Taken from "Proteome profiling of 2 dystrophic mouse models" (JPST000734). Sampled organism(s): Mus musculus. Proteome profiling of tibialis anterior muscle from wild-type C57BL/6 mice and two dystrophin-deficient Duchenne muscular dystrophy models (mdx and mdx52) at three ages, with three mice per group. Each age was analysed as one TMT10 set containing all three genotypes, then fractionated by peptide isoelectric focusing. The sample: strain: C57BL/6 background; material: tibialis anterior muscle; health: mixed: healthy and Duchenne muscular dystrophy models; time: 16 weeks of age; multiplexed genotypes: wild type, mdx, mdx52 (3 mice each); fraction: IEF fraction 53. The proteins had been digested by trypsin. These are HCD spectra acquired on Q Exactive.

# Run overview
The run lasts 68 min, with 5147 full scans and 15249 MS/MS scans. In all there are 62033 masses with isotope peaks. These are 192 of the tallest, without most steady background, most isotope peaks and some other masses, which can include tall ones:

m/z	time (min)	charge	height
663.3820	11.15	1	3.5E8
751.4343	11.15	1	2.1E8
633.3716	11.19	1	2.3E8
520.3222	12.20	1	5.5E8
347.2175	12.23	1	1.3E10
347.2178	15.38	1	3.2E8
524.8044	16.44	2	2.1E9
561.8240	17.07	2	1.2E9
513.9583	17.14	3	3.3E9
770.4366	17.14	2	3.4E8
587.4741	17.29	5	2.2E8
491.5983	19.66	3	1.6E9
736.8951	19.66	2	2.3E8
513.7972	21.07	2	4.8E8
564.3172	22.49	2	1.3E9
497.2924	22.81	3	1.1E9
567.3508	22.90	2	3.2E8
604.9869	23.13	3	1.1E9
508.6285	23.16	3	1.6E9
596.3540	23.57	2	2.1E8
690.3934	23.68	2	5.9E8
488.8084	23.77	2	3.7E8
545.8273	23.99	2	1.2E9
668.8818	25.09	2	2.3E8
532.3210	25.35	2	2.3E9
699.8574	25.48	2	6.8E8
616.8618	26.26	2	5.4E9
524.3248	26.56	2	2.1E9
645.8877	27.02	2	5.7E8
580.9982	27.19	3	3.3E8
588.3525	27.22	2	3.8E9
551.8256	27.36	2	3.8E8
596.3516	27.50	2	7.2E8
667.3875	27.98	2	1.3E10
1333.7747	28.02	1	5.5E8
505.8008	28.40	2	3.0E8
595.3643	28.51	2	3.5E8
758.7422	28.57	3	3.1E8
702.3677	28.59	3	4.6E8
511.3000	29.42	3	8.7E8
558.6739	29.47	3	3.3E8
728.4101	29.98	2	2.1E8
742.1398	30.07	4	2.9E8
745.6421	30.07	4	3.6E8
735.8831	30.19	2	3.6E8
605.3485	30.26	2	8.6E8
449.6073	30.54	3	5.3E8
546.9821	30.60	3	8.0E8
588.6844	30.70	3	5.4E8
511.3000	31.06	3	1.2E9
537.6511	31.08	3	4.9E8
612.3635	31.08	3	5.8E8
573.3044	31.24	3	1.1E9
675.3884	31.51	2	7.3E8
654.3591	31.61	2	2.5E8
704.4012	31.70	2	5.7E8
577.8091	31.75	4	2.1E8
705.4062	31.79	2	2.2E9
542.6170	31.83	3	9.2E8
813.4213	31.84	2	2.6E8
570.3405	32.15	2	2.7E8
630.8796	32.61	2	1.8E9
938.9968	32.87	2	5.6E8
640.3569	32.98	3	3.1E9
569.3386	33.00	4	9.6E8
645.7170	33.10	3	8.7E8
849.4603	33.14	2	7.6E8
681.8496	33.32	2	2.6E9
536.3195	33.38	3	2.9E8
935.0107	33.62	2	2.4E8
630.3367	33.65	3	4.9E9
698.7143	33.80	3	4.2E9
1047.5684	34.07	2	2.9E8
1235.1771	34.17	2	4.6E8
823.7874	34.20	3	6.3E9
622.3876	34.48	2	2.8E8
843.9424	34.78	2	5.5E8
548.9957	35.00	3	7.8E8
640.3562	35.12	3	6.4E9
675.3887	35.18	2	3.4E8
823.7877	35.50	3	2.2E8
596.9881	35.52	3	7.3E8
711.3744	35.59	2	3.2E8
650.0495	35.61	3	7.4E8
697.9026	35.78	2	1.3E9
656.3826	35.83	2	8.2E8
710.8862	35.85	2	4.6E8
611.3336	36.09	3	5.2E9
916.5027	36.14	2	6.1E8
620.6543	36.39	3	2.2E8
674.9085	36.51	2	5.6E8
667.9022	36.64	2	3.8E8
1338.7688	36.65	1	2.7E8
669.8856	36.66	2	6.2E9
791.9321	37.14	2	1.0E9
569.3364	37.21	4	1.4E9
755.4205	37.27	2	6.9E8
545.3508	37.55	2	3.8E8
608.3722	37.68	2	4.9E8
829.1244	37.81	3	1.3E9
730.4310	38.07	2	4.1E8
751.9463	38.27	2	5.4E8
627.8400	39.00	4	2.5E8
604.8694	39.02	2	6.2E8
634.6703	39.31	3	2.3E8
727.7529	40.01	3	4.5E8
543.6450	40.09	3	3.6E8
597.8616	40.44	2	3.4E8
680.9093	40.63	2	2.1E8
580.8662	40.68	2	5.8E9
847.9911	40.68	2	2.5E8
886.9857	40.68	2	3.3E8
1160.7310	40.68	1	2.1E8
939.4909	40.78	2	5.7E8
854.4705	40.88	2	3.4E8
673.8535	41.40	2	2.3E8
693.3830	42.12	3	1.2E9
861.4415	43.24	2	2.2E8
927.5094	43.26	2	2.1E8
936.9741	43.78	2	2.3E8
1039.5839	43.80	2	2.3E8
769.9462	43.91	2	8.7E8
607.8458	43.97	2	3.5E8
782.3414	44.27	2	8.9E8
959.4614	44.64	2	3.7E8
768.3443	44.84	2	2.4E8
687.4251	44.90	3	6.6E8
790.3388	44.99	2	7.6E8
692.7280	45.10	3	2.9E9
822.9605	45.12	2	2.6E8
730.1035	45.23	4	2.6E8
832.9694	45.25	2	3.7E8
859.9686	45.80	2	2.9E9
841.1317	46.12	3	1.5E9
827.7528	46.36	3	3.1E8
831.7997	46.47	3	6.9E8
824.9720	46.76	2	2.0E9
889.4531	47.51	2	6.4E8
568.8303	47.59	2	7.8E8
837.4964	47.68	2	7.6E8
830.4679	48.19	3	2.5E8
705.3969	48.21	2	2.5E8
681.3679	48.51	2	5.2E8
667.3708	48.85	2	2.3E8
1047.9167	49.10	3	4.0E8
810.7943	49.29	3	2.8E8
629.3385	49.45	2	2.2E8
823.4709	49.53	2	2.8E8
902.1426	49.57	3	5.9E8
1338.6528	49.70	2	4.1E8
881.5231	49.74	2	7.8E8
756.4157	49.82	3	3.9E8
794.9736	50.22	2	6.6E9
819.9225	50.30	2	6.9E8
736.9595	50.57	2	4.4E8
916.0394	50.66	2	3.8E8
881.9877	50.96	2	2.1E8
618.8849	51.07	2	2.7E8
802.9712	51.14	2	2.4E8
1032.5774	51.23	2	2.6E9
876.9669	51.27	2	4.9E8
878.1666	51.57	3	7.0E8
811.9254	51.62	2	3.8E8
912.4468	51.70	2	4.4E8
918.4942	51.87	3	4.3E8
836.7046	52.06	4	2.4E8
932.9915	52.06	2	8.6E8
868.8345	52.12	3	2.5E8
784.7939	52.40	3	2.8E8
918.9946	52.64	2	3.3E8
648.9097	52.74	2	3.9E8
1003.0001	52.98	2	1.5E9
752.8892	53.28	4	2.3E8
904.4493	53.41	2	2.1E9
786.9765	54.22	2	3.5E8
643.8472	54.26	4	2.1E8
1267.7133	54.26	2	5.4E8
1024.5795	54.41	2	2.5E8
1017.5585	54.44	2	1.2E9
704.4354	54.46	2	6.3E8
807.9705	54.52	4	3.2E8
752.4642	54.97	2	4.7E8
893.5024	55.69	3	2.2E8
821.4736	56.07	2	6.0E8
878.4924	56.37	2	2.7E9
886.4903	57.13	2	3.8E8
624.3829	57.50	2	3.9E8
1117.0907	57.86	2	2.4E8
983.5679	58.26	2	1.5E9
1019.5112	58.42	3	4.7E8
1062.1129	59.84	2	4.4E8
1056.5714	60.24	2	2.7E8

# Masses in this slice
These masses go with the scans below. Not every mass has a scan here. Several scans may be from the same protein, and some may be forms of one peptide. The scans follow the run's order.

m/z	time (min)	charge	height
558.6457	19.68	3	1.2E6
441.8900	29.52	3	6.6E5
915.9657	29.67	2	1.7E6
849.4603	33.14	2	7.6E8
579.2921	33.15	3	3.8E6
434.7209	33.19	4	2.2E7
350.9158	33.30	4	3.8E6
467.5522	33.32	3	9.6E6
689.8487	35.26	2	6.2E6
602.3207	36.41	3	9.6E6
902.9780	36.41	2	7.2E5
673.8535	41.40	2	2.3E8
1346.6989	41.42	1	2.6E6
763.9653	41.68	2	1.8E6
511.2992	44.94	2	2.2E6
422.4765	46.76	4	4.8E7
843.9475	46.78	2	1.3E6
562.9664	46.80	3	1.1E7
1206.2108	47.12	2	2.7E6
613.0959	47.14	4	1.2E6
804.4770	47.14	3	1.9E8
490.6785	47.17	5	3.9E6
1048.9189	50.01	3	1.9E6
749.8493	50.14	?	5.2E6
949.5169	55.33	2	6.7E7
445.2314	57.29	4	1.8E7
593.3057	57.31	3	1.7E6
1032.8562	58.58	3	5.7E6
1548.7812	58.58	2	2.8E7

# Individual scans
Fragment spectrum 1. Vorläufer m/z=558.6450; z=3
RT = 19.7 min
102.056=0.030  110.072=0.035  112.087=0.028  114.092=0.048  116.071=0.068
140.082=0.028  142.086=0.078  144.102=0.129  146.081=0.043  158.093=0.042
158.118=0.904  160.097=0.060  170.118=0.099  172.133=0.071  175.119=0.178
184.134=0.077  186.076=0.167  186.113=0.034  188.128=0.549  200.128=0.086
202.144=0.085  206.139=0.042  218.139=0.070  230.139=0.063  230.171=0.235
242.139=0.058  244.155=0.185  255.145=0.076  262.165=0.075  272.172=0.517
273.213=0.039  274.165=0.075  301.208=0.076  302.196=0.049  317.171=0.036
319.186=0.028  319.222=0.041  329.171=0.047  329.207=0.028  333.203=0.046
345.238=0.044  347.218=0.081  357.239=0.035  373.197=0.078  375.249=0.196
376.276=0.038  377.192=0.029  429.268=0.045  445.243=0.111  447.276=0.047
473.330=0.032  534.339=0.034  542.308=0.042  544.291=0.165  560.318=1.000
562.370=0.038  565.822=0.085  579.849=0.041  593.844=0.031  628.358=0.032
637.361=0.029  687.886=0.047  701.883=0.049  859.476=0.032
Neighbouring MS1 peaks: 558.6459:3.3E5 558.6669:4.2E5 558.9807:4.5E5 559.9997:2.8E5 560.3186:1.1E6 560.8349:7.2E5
Candidate: (tmt)-AQN(deam)EK(tmt)GVSEPR (near certain, 98%)
Matched peaks: 175.12 y1; 272.17 y2; 565.82 y8(2+); 301.21 b1; 429.27 b2; 544.29 b3; 593.84 b7(2+); 637.36 b8(2+); 701.88 b9(2+); 158.09 y1-NH3; 255.15 y2-NH3; 628.36 b8-H2O(2+); 273.21 a1; 102.06 immonium E; 112.09 immonium R-NH3; 230.17 cleaved tag

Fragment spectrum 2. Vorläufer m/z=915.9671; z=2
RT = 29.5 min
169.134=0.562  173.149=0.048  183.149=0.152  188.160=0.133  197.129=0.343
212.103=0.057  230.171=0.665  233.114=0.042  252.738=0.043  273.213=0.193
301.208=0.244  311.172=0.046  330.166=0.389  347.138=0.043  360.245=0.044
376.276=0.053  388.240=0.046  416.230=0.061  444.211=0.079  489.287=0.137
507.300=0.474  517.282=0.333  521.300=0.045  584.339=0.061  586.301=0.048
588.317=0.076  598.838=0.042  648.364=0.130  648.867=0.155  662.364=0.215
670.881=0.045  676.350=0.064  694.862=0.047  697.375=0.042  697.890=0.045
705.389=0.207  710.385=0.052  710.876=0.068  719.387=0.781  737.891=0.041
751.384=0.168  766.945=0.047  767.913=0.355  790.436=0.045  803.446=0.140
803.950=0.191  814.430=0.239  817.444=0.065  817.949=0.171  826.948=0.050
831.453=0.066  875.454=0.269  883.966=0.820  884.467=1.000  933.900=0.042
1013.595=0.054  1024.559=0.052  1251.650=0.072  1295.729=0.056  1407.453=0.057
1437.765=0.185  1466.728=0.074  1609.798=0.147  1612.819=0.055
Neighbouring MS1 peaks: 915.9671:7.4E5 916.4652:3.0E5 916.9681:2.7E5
Candidate: (tmt)-ASEASRPIM(ox)AQNPVD (near certain, 99%)
Matched peaks: 233.11 y2; 330.17 y3; 444.21 y4; 301.21 b1; 388.24 b2; 517.28 b3; 588.32 b4; 831.45 b6; 521.30 b8(2+); 751.38 b12(2+); 1466.73 y14-CH4SO; 814.43 b6-NH3; 1024.56 b8-NH3; 586.30 b9-NH3(2+); 1437.77 b12-CH4SO; 273.21 a1; 360.25 a2; 489.29 a3; 883.97 precursor-CH4SO(2+); 311.17 NPV internal; 347.14 M(ox)AQ internal; 230.17 cleaved tag; 884.47 precursor-CH4SO(2+) isotope

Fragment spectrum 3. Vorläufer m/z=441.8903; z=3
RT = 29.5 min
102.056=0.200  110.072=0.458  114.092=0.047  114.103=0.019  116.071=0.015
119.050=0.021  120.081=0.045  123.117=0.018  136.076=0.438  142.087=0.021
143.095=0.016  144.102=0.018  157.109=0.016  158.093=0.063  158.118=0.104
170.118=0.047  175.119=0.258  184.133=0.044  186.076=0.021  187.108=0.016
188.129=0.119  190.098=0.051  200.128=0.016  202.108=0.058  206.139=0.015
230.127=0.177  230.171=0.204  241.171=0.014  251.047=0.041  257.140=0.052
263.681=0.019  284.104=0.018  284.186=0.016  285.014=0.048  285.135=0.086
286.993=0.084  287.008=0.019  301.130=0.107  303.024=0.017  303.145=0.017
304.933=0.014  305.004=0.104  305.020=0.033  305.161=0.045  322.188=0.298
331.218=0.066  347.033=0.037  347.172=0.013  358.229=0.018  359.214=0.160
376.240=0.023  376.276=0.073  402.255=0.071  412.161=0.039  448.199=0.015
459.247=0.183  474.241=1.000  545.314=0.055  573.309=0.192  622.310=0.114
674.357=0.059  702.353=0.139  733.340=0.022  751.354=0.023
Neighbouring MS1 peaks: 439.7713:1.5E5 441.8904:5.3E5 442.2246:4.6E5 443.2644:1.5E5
Candidate: (tmt)-EN(deam)VEYHFR (near certain, 99%)
Matched peaks: 175.12 y1; 322.19 y2; 459.25 y3; 230.13 y3(2+); 622.31 y4; 751.35 y5; 359.21 b1; 474.24 b2; 573.31 b3; 702.35 b4; 157.11 y1-H2O; 158.09 y1-NH3; 305.16 y2-NH3; 303.15 y4-NH3(2+); 733.34 y5-H2O; 331.22 a1; 545.31 a3; 674.36 a4; 257.14 HF-CO internal; 285.14 HF internal; 301.13 YH internal; 448.20 YHF internal; 102.06 immonium E; 110.07 immonium H; 120.08 immonium F; 136.08 immonium Y; 230.17 cleaved tag

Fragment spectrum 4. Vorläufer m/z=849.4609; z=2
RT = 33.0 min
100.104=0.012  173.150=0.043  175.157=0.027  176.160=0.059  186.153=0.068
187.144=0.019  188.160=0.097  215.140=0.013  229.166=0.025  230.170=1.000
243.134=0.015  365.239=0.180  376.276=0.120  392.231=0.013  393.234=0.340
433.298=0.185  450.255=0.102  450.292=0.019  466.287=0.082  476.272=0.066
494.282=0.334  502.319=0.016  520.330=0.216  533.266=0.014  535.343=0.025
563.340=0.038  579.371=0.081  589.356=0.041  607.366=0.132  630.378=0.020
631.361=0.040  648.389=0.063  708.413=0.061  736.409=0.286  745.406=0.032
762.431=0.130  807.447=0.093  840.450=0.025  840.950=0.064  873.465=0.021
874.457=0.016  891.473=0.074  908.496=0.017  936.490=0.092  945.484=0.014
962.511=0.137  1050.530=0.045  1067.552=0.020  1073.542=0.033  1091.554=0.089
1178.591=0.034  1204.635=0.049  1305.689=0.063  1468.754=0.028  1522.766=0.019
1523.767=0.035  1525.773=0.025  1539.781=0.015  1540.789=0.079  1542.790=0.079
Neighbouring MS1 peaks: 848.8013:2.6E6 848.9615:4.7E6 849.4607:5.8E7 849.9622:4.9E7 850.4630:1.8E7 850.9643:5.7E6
Candidate: (tmt)-YTIEAENQSGK(tmt) (near certain, 99%)
Matched peaks: 376.28 y1; 433.30 y2; 520.33 y3; 648.39 y4; 762.43 y5; 891.47 y6; 962.51 y7; 1091.55 y8; 1204.64 y9; 1305.69 y10; 393.23 b1; 494.28 b2; 607.37 b3; 736.41 b4; 807.45 b5; 936.49 b6; 1050.53 b7; 1178.59 b8; 502.32 y3-H2O; 630.38 y4-H2O; 631.36 y4-NH3; 745.41 y5-NH3; 873.47 y6-H2O; 945.48 y7-NH3; 1073.54 y8-H2O; 476.27 b2-H2O; 589.36 b3-H2O; 365.24 a1; 466.29 a2; 579.37 a3; 708.41 a4; 908.50 a6; 840.45 precursor-H2O(2+); 840.95 precursor-NH3(2+); 187.14 TI-CO internal; 215.14 TI internal; 243.13 IE internal; 230.17 cleaved tag

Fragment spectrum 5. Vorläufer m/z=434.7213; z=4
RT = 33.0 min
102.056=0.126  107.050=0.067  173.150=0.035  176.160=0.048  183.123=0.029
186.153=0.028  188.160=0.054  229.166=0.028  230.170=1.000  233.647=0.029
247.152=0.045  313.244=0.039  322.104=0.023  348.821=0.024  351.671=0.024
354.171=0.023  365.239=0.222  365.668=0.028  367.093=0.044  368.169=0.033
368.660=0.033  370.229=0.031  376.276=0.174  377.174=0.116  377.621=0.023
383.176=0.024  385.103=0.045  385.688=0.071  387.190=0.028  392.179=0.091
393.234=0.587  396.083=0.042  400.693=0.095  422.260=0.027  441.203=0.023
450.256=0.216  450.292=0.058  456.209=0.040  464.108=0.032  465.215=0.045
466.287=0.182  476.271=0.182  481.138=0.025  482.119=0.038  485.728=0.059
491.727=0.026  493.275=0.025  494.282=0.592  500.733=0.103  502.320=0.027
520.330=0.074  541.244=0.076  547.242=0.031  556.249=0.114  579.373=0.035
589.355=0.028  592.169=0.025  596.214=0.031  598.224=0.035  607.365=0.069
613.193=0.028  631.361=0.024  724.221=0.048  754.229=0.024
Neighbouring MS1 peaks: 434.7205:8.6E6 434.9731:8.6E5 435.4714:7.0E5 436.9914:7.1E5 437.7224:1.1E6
Compared with scan 4, the neutral mass is about 37.95 Da heavier. Recurring here: that scan's b1, b2, b3, y1 and y3.
Candidate: (tmt)-YTIEAENQSGK(tmt) + a calcium ion in place of two protons (+37.947 Da) (site open) (very likely, 90%)
Matched peaks: 376.28 y1; 520.33 y3; 465.22 y6(2+); 500.73 y7(2+); 393.23 b1; 494.28 b2; 607.37 b3; 502.32 y3-H2O; 631.36 y4-NH3; 456.21 y6-H2O(2+); 491.73 y7-H2O(2+); 556.25 y8-H2O(2+); 476.27 b2-H2O; 589.36 b3-H2O; 365.24 a1; 466.29 a2; 579.37 a3; 481.14 AE(ca)NQ internal; 482.12 EAE(ca)N internal; 102.06 immonium E; 230.17 cleaved tag

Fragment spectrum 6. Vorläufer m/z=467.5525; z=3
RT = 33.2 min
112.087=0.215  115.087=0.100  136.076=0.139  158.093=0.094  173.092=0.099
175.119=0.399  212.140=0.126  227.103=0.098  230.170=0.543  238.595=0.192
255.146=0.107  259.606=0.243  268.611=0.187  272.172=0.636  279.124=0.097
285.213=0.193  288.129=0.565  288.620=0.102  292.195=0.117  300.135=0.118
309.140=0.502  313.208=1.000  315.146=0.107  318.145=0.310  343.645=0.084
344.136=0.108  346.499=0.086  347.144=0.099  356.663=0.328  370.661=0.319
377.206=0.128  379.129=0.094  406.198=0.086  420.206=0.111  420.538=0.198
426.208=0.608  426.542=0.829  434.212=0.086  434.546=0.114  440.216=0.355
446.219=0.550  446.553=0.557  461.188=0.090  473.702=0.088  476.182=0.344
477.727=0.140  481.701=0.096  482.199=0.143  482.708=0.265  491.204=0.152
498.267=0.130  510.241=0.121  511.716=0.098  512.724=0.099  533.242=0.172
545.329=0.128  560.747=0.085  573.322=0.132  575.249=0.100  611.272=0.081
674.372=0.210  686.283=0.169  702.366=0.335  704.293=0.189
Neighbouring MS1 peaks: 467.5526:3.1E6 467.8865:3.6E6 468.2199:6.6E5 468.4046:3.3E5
Candidate: (tmt)-M(ox)PYEVPEPR + a calcium ion in place of two protons (+37.947 Da) (site open) (very likely, 90%)
Matched peaks: 175.12 y1; 272.17 y2; 268.61 y4(2+); 318.15 y5(2+); 512.72 y8(2+); 377.21 b1; 158.09 y1-NH3; 255.15 y2-NH3; 259.61 y4-H2O(2+); 309.14 y5-H2O(2+); 573.32 b3-CH4SO; 702.37 b4-CH4SO; 446.22 precursor-CH4SO(3+); 112.09 immonium R-NH3; 136.08 immonium Y; 230.17 cleaved tag; 446.55 precursor-CH4SO(3+) isotope

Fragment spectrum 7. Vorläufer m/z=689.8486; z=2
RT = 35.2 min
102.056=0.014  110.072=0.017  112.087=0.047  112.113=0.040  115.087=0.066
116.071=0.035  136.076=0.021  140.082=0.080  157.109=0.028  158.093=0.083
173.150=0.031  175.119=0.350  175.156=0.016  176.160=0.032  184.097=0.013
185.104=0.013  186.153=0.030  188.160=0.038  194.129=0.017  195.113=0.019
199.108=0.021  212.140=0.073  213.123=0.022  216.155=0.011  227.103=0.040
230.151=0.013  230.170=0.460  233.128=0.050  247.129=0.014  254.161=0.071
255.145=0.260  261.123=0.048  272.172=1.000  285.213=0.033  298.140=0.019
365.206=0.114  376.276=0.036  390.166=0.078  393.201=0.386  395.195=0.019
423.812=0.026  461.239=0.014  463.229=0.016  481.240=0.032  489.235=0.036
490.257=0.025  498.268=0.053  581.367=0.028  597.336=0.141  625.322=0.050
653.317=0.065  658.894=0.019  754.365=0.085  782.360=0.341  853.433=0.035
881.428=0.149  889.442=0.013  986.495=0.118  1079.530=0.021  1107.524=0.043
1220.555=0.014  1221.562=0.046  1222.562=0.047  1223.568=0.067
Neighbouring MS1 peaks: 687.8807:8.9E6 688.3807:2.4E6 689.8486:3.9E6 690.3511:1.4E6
Candidate: (tmt)-M(diox)PYEVPEPR (very likely, 90%)
Matched peaks: 175.12 y1; 272.17 y2; 498.27 y4; 597.34 y5; 889.44 y7; 986.50 y8; 393.20 b1; 490.26 b2; 653.32 b3; 782.36 b4; 881.43 b5; 1107.52 b7; 157.11 y1-H2O; 158.09 y1-NH3; 254.16 y2-H2O; 255.15 y2-NH3; 481.24 y4-NH3; 365.21 a1; 625.32 a3; 754.37 a4; 853.43 a5; 1079.53 a7; 199.11 PE-CO internal; 227.10 PE internal; 233.13 PY-CO internal; 261.12 PY internal; 390.17 PYE internal; 489.24 PYEV internal; 102.06 immonium E; 112.09 immonium R-NH3; 136.08 immonium Y; 230.17 cleaved tag

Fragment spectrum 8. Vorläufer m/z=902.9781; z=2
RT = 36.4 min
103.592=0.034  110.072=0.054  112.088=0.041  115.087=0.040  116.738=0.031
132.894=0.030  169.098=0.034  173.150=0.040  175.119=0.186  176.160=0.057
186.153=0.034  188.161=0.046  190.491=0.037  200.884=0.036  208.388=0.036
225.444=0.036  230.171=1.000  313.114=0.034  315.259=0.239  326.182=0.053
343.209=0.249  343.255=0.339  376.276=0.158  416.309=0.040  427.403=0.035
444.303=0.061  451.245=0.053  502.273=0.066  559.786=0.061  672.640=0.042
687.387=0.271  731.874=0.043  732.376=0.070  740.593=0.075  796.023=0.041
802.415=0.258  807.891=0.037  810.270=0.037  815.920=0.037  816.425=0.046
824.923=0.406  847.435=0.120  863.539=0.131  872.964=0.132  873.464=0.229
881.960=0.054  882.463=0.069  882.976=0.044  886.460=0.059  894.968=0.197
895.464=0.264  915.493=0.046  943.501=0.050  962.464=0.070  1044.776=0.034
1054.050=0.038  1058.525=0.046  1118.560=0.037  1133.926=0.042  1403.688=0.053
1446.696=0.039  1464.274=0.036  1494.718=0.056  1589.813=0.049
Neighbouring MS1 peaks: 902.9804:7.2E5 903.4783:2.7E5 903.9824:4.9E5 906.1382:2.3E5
Candidate: (tmt)-LTQDDLEM(diox)VRPAR (very likely, 85%)
Matched peaks: 175.12 y1; 343.21 y3; 502.27 y8(2+); 1118.56 y9; 559.79 y9(2+); 343.26 b1; 444.30 b2; 687.39 b4; 802.42 b5; 915.49 b6; 731.87 b10(2+); 815.92 b12(2+); 326.18 y3-NH3; 315.26 a1; 416.31 a2; 112.09 immonium R-NH3; 230.17 cleaved tag; 732.38 b10(2+) isotope; 816.43 b12(2+) isotope

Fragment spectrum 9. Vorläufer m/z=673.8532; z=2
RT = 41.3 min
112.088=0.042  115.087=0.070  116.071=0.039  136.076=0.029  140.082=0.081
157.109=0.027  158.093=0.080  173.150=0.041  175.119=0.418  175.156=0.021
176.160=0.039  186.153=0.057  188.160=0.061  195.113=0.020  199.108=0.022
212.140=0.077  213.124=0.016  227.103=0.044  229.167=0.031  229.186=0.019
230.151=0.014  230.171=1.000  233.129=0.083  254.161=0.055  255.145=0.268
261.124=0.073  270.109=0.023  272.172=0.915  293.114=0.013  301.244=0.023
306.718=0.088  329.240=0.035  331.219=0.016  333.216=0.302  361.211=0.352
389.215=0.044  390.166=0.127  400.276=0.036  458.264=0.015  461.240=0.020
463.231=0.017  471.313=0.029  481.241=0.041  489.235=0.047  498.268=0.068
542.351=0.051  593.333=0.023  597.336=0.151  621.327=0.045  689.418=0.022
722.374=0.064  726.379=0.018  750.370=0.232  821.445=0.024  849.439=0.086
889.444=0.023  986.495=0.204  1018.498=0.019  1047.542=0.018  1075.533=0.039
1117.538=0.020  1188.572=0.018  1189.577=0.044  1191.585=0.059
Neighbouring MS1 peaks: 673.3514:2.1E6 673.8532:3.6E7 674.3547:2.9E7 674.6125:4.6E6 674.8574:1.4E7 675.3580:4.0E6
Relative to scan 7, the neutral mass is about 31.99 Da lighter. The peaks in common include scan 7's y1, y2, y4, y5, y7 and y8. Shifted by that mass: that scan's b1 to 361.21, b2 to 458.26, b3 to 621.33, b4 to 750.37, b5 to 849.44.
Candidate: (tmt)-MPYEVPEPR (near certain, 99%)
Matched peaks: 175.12 y1; 272.17 y2; 498.27 y4; 597.34 y5; 726.38 y6; 889.44 y7; 986.50 y8; 361.21 b1; 458.26 b2; 621.33 b3; 750.37 b4; 849.44 b5; 1075.53 b7; 157.11 y1-H2O; 158.09 y1-NH3; 254.16 y2-H2O; 255.15 y2-NH3; 481.24 y4-NH3; 333.22 a1; 593.33 a3; 722.37 a4; 821.45 a5; 1047.54 a7; 199.11 PE-CO internal; 227.10 PE internal; 233.13 PY-CO internal; 261.12 PY internal; 293.11 YE internal; 390.17 PYE internal; 489.24 PYEV internal; 112.09 immonium R-NH3; 136.08 immonium Y; 230.17 cleaved tag

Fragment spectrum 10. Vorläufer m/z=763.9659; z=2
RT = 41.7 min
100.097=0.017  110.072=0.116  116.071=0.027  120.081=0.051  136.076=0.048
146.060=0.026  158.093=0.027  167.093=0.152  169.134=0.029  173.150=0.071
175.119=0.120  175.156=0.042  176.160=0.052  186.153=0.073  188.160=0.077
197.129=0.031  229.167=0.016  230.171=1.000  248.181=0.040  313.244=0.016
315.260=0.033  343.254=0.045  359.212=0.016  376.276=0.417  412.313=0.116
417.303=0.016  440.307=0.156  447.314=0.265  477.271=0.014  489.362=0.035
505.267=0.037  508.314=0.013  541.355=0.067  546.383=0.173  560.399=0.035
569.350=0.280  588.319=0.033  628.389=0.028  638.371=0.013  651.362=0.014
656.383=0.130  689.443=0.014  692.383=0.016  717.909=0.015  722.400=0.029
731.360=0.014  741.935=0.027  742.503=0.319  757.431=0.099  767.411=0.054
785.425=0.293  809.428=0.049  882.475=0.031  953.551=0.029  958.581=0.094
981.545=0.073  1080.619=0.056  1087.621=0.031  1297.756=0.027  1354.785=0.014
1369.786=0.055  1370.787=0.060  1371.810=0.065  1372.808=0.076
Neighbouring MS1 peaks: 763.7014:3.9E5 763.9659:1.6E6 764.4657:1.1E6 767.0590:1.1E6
Candidate: (tmt)-PLESEPVVAK(tmt) (near certain, 99%)
Matched peaks: 376.28 y1; 447.31 y2; 546.38 y3; 742.50 y5; 958.58 y7; 1087.62 y8; 440.31 b2; 569.35 b3; 656.38 b4; 785.43 b5; 882.48 b6; 981.55 b7; 1080.62 b8; 638.37 b4-H2O; 767.41 b5-H2O; 412.31 a2; 541.36 a3; 628.39 a4; 757.43 a5; 953.55 a7; 169.13 PV-CO internal; 197.13 PV internal; 230.17 cleaved tag

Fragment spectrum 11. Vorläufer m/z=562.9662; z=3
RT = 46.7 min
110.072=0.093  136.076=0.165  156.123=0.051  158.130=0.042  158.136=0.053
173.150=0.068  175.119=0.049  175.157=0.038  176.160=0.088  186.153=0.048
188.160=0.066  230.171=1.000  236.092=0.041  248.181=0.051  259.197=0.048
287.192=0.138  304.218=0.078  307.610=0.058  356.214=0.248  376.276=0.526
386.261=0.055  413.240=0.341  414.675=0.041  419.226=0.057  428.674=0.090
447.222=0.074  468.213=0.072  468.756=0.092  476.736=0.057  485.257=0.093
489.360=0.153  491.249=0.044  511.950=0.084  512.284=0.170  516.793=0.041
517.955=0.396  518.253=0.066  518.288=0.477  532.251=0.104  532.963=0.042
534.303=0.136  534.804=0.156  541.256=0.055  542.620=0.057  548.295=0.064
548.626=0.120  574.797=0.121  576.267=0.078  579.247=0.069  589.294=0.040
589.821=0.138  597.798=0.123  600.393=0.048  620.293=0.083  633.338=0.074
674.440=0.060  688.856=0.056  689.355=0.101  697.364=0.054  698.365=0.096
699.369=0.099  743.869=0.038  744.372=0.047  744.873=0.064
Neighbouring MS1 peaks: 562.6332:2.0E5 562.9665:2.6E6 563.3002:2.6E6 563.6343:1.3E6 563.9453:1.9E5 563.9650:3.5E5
Candidate: (tmt)-TC(cam)EIEIGQLK(tmt) with a calcium ion in place of two protons (+37.947 Da) (unlocalised) (very likely, 90%)
Matched peaks: 376.28 y1; 489.36 y2; 674.44 y4; 534.30 y7(2+); 491.25 b2; 620.29 b3; 600.39 y3-NH3; 468.76 y6-H2O(2+); 589.82 y8-H2O(2+); 230.17 cleaved tag; 534.80 y7(2+) isotope

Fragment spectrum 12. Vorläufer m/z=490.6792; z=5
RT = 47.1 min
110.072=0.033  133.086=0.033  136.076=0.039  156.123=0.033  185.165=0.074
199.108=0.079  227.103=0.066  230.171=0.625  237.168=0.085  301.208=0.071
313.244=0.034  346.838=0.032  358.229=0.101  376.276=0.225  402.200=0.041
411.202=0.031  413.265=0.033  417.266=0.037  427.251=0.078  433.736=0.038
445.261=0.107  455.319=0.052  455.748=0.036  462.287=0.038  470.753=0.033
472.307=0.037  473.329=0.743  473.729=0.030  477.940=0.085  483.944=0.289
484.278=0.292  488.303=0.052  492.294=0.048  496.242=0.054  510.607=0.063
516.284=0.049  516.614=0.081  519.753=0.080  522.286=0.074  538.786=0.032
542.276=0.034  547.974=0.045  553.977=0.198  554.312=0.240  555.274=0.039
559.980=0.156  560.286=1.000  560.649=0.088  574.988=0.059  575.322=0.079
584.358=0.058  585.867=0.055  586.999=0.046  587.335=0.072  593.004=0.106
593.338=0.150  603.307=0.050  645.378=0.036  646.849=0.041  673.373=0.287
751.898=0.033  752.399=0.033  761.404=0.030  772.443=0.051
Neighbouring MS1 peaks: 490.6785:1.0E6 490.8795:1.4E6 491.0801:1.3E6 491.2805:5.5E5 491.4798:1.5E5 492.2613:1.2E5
Candidate: (tmt)-AGSDLVLDAAVGGK(tmt)PEPK(tmt), carrying a calcium ion in place of two protons (+37.947 Da) at an undetermined site (very likely, 90%)
Matched peaks: 376.28 y1; 473.33 y2; 237.17 y2(2+); 585.87 y7(2+); 522.29 y11(3+); 559.98 y12(3+); 593.00 y13(3+); 301.21 b1; 358.23 b2; 445.26 b3; 560.29 b4; 673.37 b5; 772.44 b6; 455.32 y2-H2O; 584.36 y3-H2O; 427.25 b3-H2O; 542.28 b4-H2O; 417.27 a3; 645.38 a5; 199.11 PE-CO internal; 227.10 PE internal; 472.31 GGK(tmt) internal; 230.17 cleaved tag; 593.34 y13(3+) isotope

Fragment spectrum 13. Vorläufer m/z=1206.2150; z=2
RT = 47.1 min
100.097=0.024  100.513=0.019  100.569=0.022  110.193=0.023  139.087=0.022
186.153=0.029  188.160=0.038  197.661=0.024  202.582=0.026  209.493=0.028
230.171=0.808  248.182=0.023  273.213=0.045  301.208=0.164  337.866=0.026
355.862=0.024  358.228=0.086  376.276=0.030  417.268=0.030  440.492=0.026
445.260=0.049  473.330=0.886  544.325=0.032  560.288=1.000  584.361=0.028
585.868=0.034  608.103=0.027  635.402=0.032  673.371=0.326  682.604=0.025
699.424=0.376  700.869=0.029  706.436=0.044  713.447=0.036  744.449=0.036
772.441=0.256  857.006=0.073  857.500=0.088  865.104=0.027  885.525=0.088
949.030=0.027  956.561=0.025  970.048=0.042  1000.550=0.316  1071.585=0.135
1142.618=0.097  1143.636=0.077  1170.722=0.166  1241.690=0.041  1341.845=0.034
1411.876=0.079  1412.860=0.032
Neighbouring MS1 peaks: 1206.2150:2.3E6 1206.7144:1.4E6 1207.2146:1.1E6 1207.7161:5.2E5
Relative to scan 12, this peptide measures about 37.94 Da lighter. Recurring here: scan 12's b1, b2, b3, b4, b5, b6, y1 and y2.
Candidate: (tmt)-AGSDLVLDAAVGGK(tmt)PEPK(tmt) (near certain, 99%)
Matched peaks: 376.28 y1; 473.33 y2; 699.42 y4; 1170.72 y7; 1411.88 y10; 706.44 y10(2+); 301.21 b1; 358.23 b2; 445.26 b3; 560.29 b4; 673.37 b5; 772.44 b6; 885.53 b7; 1000.55 b8; 1071.59 b9; 1142.62 b10; 1241.69 b11; 857.01 b14(2+); 970.05 b16(2+); 584.36 y3-H2O; 273.21 a1; 417.27 a3; 744.45 a6; 230.17 cleaved tag; 857.50 b14(2+) isotope

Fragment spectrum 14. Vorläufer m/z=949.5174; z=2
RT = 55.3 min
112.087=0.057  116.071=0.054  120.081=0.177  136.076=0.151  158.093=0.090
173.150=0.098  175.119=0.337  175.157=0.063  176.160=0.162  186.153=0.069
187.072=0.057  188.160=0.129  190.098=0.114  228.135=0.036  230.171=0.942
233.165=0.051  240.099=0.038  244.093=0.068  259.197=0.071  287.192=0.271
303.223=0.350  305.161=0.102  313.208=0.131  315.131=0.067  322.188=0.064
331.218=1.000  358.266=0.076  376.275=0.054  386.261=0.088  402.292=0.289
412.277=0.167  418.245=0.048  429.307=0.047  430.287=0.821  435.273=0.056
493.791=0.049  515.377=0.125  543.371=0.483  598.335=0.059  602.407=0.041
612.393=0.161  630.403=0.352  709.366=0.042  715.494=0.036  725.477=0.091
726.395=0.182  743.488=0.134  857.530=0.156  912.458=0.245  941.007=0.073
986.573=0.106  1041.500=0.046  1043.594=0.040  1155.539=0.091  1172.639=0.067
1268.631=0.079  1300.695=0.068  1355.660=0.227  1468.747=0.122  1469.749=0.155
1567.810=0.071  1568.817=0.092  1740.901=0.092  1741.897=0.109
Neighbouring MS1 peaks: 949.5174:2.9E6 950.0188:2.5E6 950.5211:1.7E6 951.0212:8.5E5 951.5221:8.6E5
Candidate: (tmt)-TVISLNEGEQYLFR (near certain, 99%)
Matched peaks: 175.12 y1; 322.19 y2; 435.27 y3; 598.34 y4; 726.40 y5; 912.46 y7; 1041.50 y8; 1155.54 y9; 1268.63 y10; 1355.66 y11; 1468.75 y12; 1567.81 y13; 331.22 b1; 430.29 b2; 543.37 b3; 630.40 b4; 743.49 b5; 857.53 b6; 986.57 b7; 1043.59 b8; 1172.64 b9; 1300.70 b10; 158.09 y1-NH3; 305.16 y2-NH3; 418.25 y3-NH3; 709.37 y5-NH3; 412.28 b2-H2O; 612.39 b4-H2O; 725.48 b5-H2O; 303.22 a1; 402.29 a2; 515.38 a3; 602.41 a4; 715.49 a5; 941.01 precursor-NH3(2+); 187.07 EG internal; 228.14 LN internal; 244.09 NE internal; 315.13 GEQ internal; 112.09 immonium R-NH3; 120.08 immonium F; 136.08 immonium Y; 230.17 cleaved tag; 1469.75 y12 isotope; 1568.82 y13 isotope

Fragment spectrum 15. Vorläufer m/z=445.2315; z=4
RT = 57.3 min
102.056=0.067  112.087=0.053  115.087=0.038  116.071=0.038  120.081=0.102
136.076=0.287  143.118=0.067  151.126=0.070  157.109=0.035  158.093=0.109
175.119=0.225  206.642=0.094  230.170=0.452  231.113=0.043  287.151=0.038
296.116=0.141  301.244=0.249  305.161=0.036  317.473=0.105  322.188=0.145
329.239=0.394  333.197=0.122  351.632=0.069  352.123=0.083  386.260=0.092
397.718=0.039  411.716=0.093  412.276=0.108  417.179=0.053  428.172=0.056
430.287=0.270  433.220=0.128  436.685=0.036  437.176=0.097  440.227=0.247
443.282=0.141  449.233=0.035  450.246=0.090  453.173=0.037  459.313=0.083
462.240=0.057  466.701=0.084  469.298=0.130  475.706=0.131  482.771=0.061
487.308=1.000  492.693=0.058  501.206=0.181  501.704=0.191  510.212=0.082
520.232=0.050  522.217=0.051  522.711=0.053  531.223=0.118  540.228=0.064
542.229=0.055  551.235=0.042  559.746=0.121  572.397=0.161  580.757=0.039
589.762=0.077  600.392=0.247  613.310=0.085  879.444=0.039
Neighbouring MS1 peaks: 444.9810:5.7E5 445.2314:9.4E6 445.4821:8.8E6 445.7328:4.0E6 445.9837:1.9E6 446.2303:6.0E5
Candidate: (tmt)-VTGLVEGLEYQFR plus a calcium ion in place of two protons (+37.947 Da), site not determined (very likely, 90%)
Matched peaks: 175.12 y1; 322.19 y2; 450.25 y3; 613.31 y4; 475.71 y7(2+); 540.23 y8(2+); 589.76 y9(2+); 329.24 b1; 430.29 b2; 487.31 b3; 600.39 b4; 157.11 y1-H2O; 158.09 y1-NH3; 305.16 y2-NH3; 433.22 y3-NH3; 466.70 y7-H2O(2+); 531.22 y8-H2O(2+); 580.76 y9-H2O(2+); 412.28 b2-H2O; 469.30 b3-H2O; 301.24 a1; 459.31 a3; 572.40 a4; 102.06 immonium E; 112.09 immonium R-NH3; 120.08 immonium F; 136.08 immonium Y; 230.17 cleaved tag

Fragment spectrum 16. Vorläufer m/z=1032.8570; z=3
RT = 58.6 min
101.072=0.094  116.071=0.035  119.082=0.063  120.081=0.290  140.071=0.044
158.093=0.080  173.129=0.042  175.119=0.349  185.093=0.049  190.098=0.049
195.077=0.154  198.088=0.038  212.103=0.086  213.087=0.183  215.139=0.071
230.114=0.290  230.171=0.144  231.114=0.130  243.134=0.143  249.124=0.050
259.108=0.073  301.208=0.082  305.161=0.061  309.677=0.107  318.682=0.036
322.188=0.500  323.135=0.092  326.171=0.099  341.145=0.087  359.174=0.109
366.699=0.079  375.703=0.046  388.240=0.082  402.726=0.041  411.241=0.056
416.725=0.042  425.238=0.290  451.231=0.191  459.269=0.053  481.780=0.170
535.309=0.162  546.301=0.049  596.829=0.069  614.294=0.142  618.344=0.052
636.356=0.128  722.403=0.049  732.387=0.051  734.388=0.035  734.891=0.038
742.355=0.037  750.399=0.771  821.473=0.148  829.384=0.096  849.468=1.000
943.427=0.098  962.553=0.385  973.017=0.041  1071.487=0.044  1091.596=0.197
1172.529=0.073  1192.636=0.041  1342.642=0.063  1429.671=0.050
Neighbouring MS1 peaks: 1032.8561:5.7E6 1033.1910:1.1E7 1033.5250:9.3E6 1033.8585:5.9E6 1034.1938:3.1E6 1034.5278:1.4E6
Candidate: (tmt)-ASFTNVIETQFTVSGLTQNSQYEFR (near certain, 99%)
Matched peaks: 175.12 y1; 322.19 y2; 451.23 y3; 614.29 y4; 742.36 y5; 829.38 y6; 943.43 y7; 1071.49 y8; 1172.53 y9; 1342.64 y11; 1429.67 y12; 301.21 b1; 388.24 b2; 535.31 b3; 636.36 b4; 750.40 b5; 849.47 b6; 962.55 b7; 1091.60 b8; 1192.64 b9; 158.09 y1-NH3; 305.16 y2-NH3; 618.34 b4-H2O; 732.39 b5-H2O; 722.40 a5; 821.47 a6; 212.10 TQ-H2O internal; 215.14 LT internal; 230.11 TQ internal; 231.11 FT-H2O internal; 243.13 IE internal; 249.12 FT internal; 101.07 immonium Q; 120.08 immonium F; 230.17 cleaved tag

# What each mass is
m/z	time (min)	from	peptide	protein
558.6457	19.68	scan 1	(tmt)-AQN(deam)EK(tmt)GVSEPR	Ttn
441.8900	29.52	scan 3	(tmt)-EN(deam)VEYHFR	Ttn
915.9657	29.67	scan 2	(tmt)-ASEASRPIM(ox)AQNPVD	Ttn
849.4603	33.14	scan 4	(tmt)-YTIEAENQSGK(tmt)	Ttn
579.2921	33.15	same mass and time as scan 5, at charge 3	(tmt)-YTIEAENQSGK(tmt) with a calcium ion in place of two protons (+37.947 Da); the site is not settled	Ttn
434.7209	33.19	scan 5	(tmt)-YTIEAENQSGK(tmt), carrying a calcium ion in place of two protons (+37.947 Da) at an undetermined site	Ttn
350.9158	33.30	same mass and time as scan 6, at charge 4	(tmt)-M(ox)PYEVPEPR with a calcium ion in place of two protons (+37.947 Da) (unlocalised)	Ttn
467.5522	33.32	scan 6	(tmt)-M(ox)PYEVPEPR + a calcium ion in place of two protons (+37.947 Da) (site open)	Ttn
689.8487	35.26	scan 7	(tmt)-M(diox)PYEVPEPR	Ttn
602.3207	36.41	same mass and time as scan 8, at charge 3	(tmt)-LTQDDLEM(diox)VRPAR	Ttn
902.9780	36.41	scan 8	(tmt)-LTQDDLEM(diox)VRPAR	Ttn
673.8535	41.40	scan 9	(tmt)-MPYEVPEPR	Ttn
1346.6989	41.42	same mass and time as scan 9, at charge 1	(tmt)-MPYEVPEPR	Ttn
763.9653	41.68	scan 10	(tmt)-PLESEPVVAK(tmt)	Ttn
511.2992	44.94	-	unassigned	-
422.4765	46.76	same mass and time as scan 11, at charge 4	(tmt)-TC(cam)EIEIGQLK(tmt) with a calcium ion in place of two protons (+37.947 Da); the site is not settled	Ttn
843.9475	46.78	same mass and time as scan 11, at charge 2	(tmt)-TC(cam)EIEIGQLK(tmt) with a calcium ion in place of two protons (+37.947 Da); the site is not settled	Ttn
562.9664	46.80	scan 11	(tmt)-TC(cam)EIEIGQLK(tmt) and a calcium ion in place of two protons (+37.947 Da), position not fixed by the fragments	Ttn
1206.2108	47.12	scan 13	(tmt)-AGSDLVLDAAVGGK(tmt)PEPK(tmt)	Ttn
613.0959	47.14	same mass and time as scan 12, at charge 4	(tmt)-AGSDLVLDAAVGGK(tmt)PEPK(tmt) with a calcium ion in place of two protons (+37.947 Da) (unlocalised)	Ttn
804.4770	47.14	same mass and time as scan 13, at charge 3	(tmt)-AGSDLVLDAAVGGK(tmt)PEPK(tmt)	Ttn
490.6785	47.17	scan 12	(tmt)-AGSDLVLDAAVGGK(tmt)PEPK(tmt) and a calcium ion in place of two protons (+37.947 Da), position not fixed by the fragments	Ttn
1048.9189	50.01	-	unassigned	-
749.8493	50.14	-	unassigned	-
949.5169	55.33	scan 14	(tmt)-TVISLNEGEQYLFR	Ttn
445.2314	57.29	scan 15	(tmt)-VTGLVEGLEYQFR, carrying a calcium ion in place of two protons (+37.947 Da) at an undetermined site	Ttn
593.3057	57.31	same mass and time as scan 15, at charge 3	(tmt)-VTGLVEGLEYQFR with a calcium ion in place of two protons (+37.947 Da) (unlocalised)	Ttn
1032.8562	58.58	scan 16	(tmt)-ASFTNVIETQFTVSGLTQNSQYEFR	Ttn
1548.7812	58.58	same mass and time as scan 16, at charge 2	(tmt)-ASFTNVIETQFTVSGLTQNSQYEFR	Ttn

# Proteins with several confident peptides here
- Scans 1, 2, 3, 4, 5, 6, 7, 8, 9, 10, 11, 12, 13, 14, 15 and 16: 12 peptides of Titin (Ttn, A2ASS6). These scans cover residues 28606-28630, 28840-28849, 29306-29315, 30691-30703, 30715-30729, 30850-30867, 31304-31314, 31484-31497, 31500-31510, 32083-32090, 33758-33766 and 33844-33856 of its 35213 residues.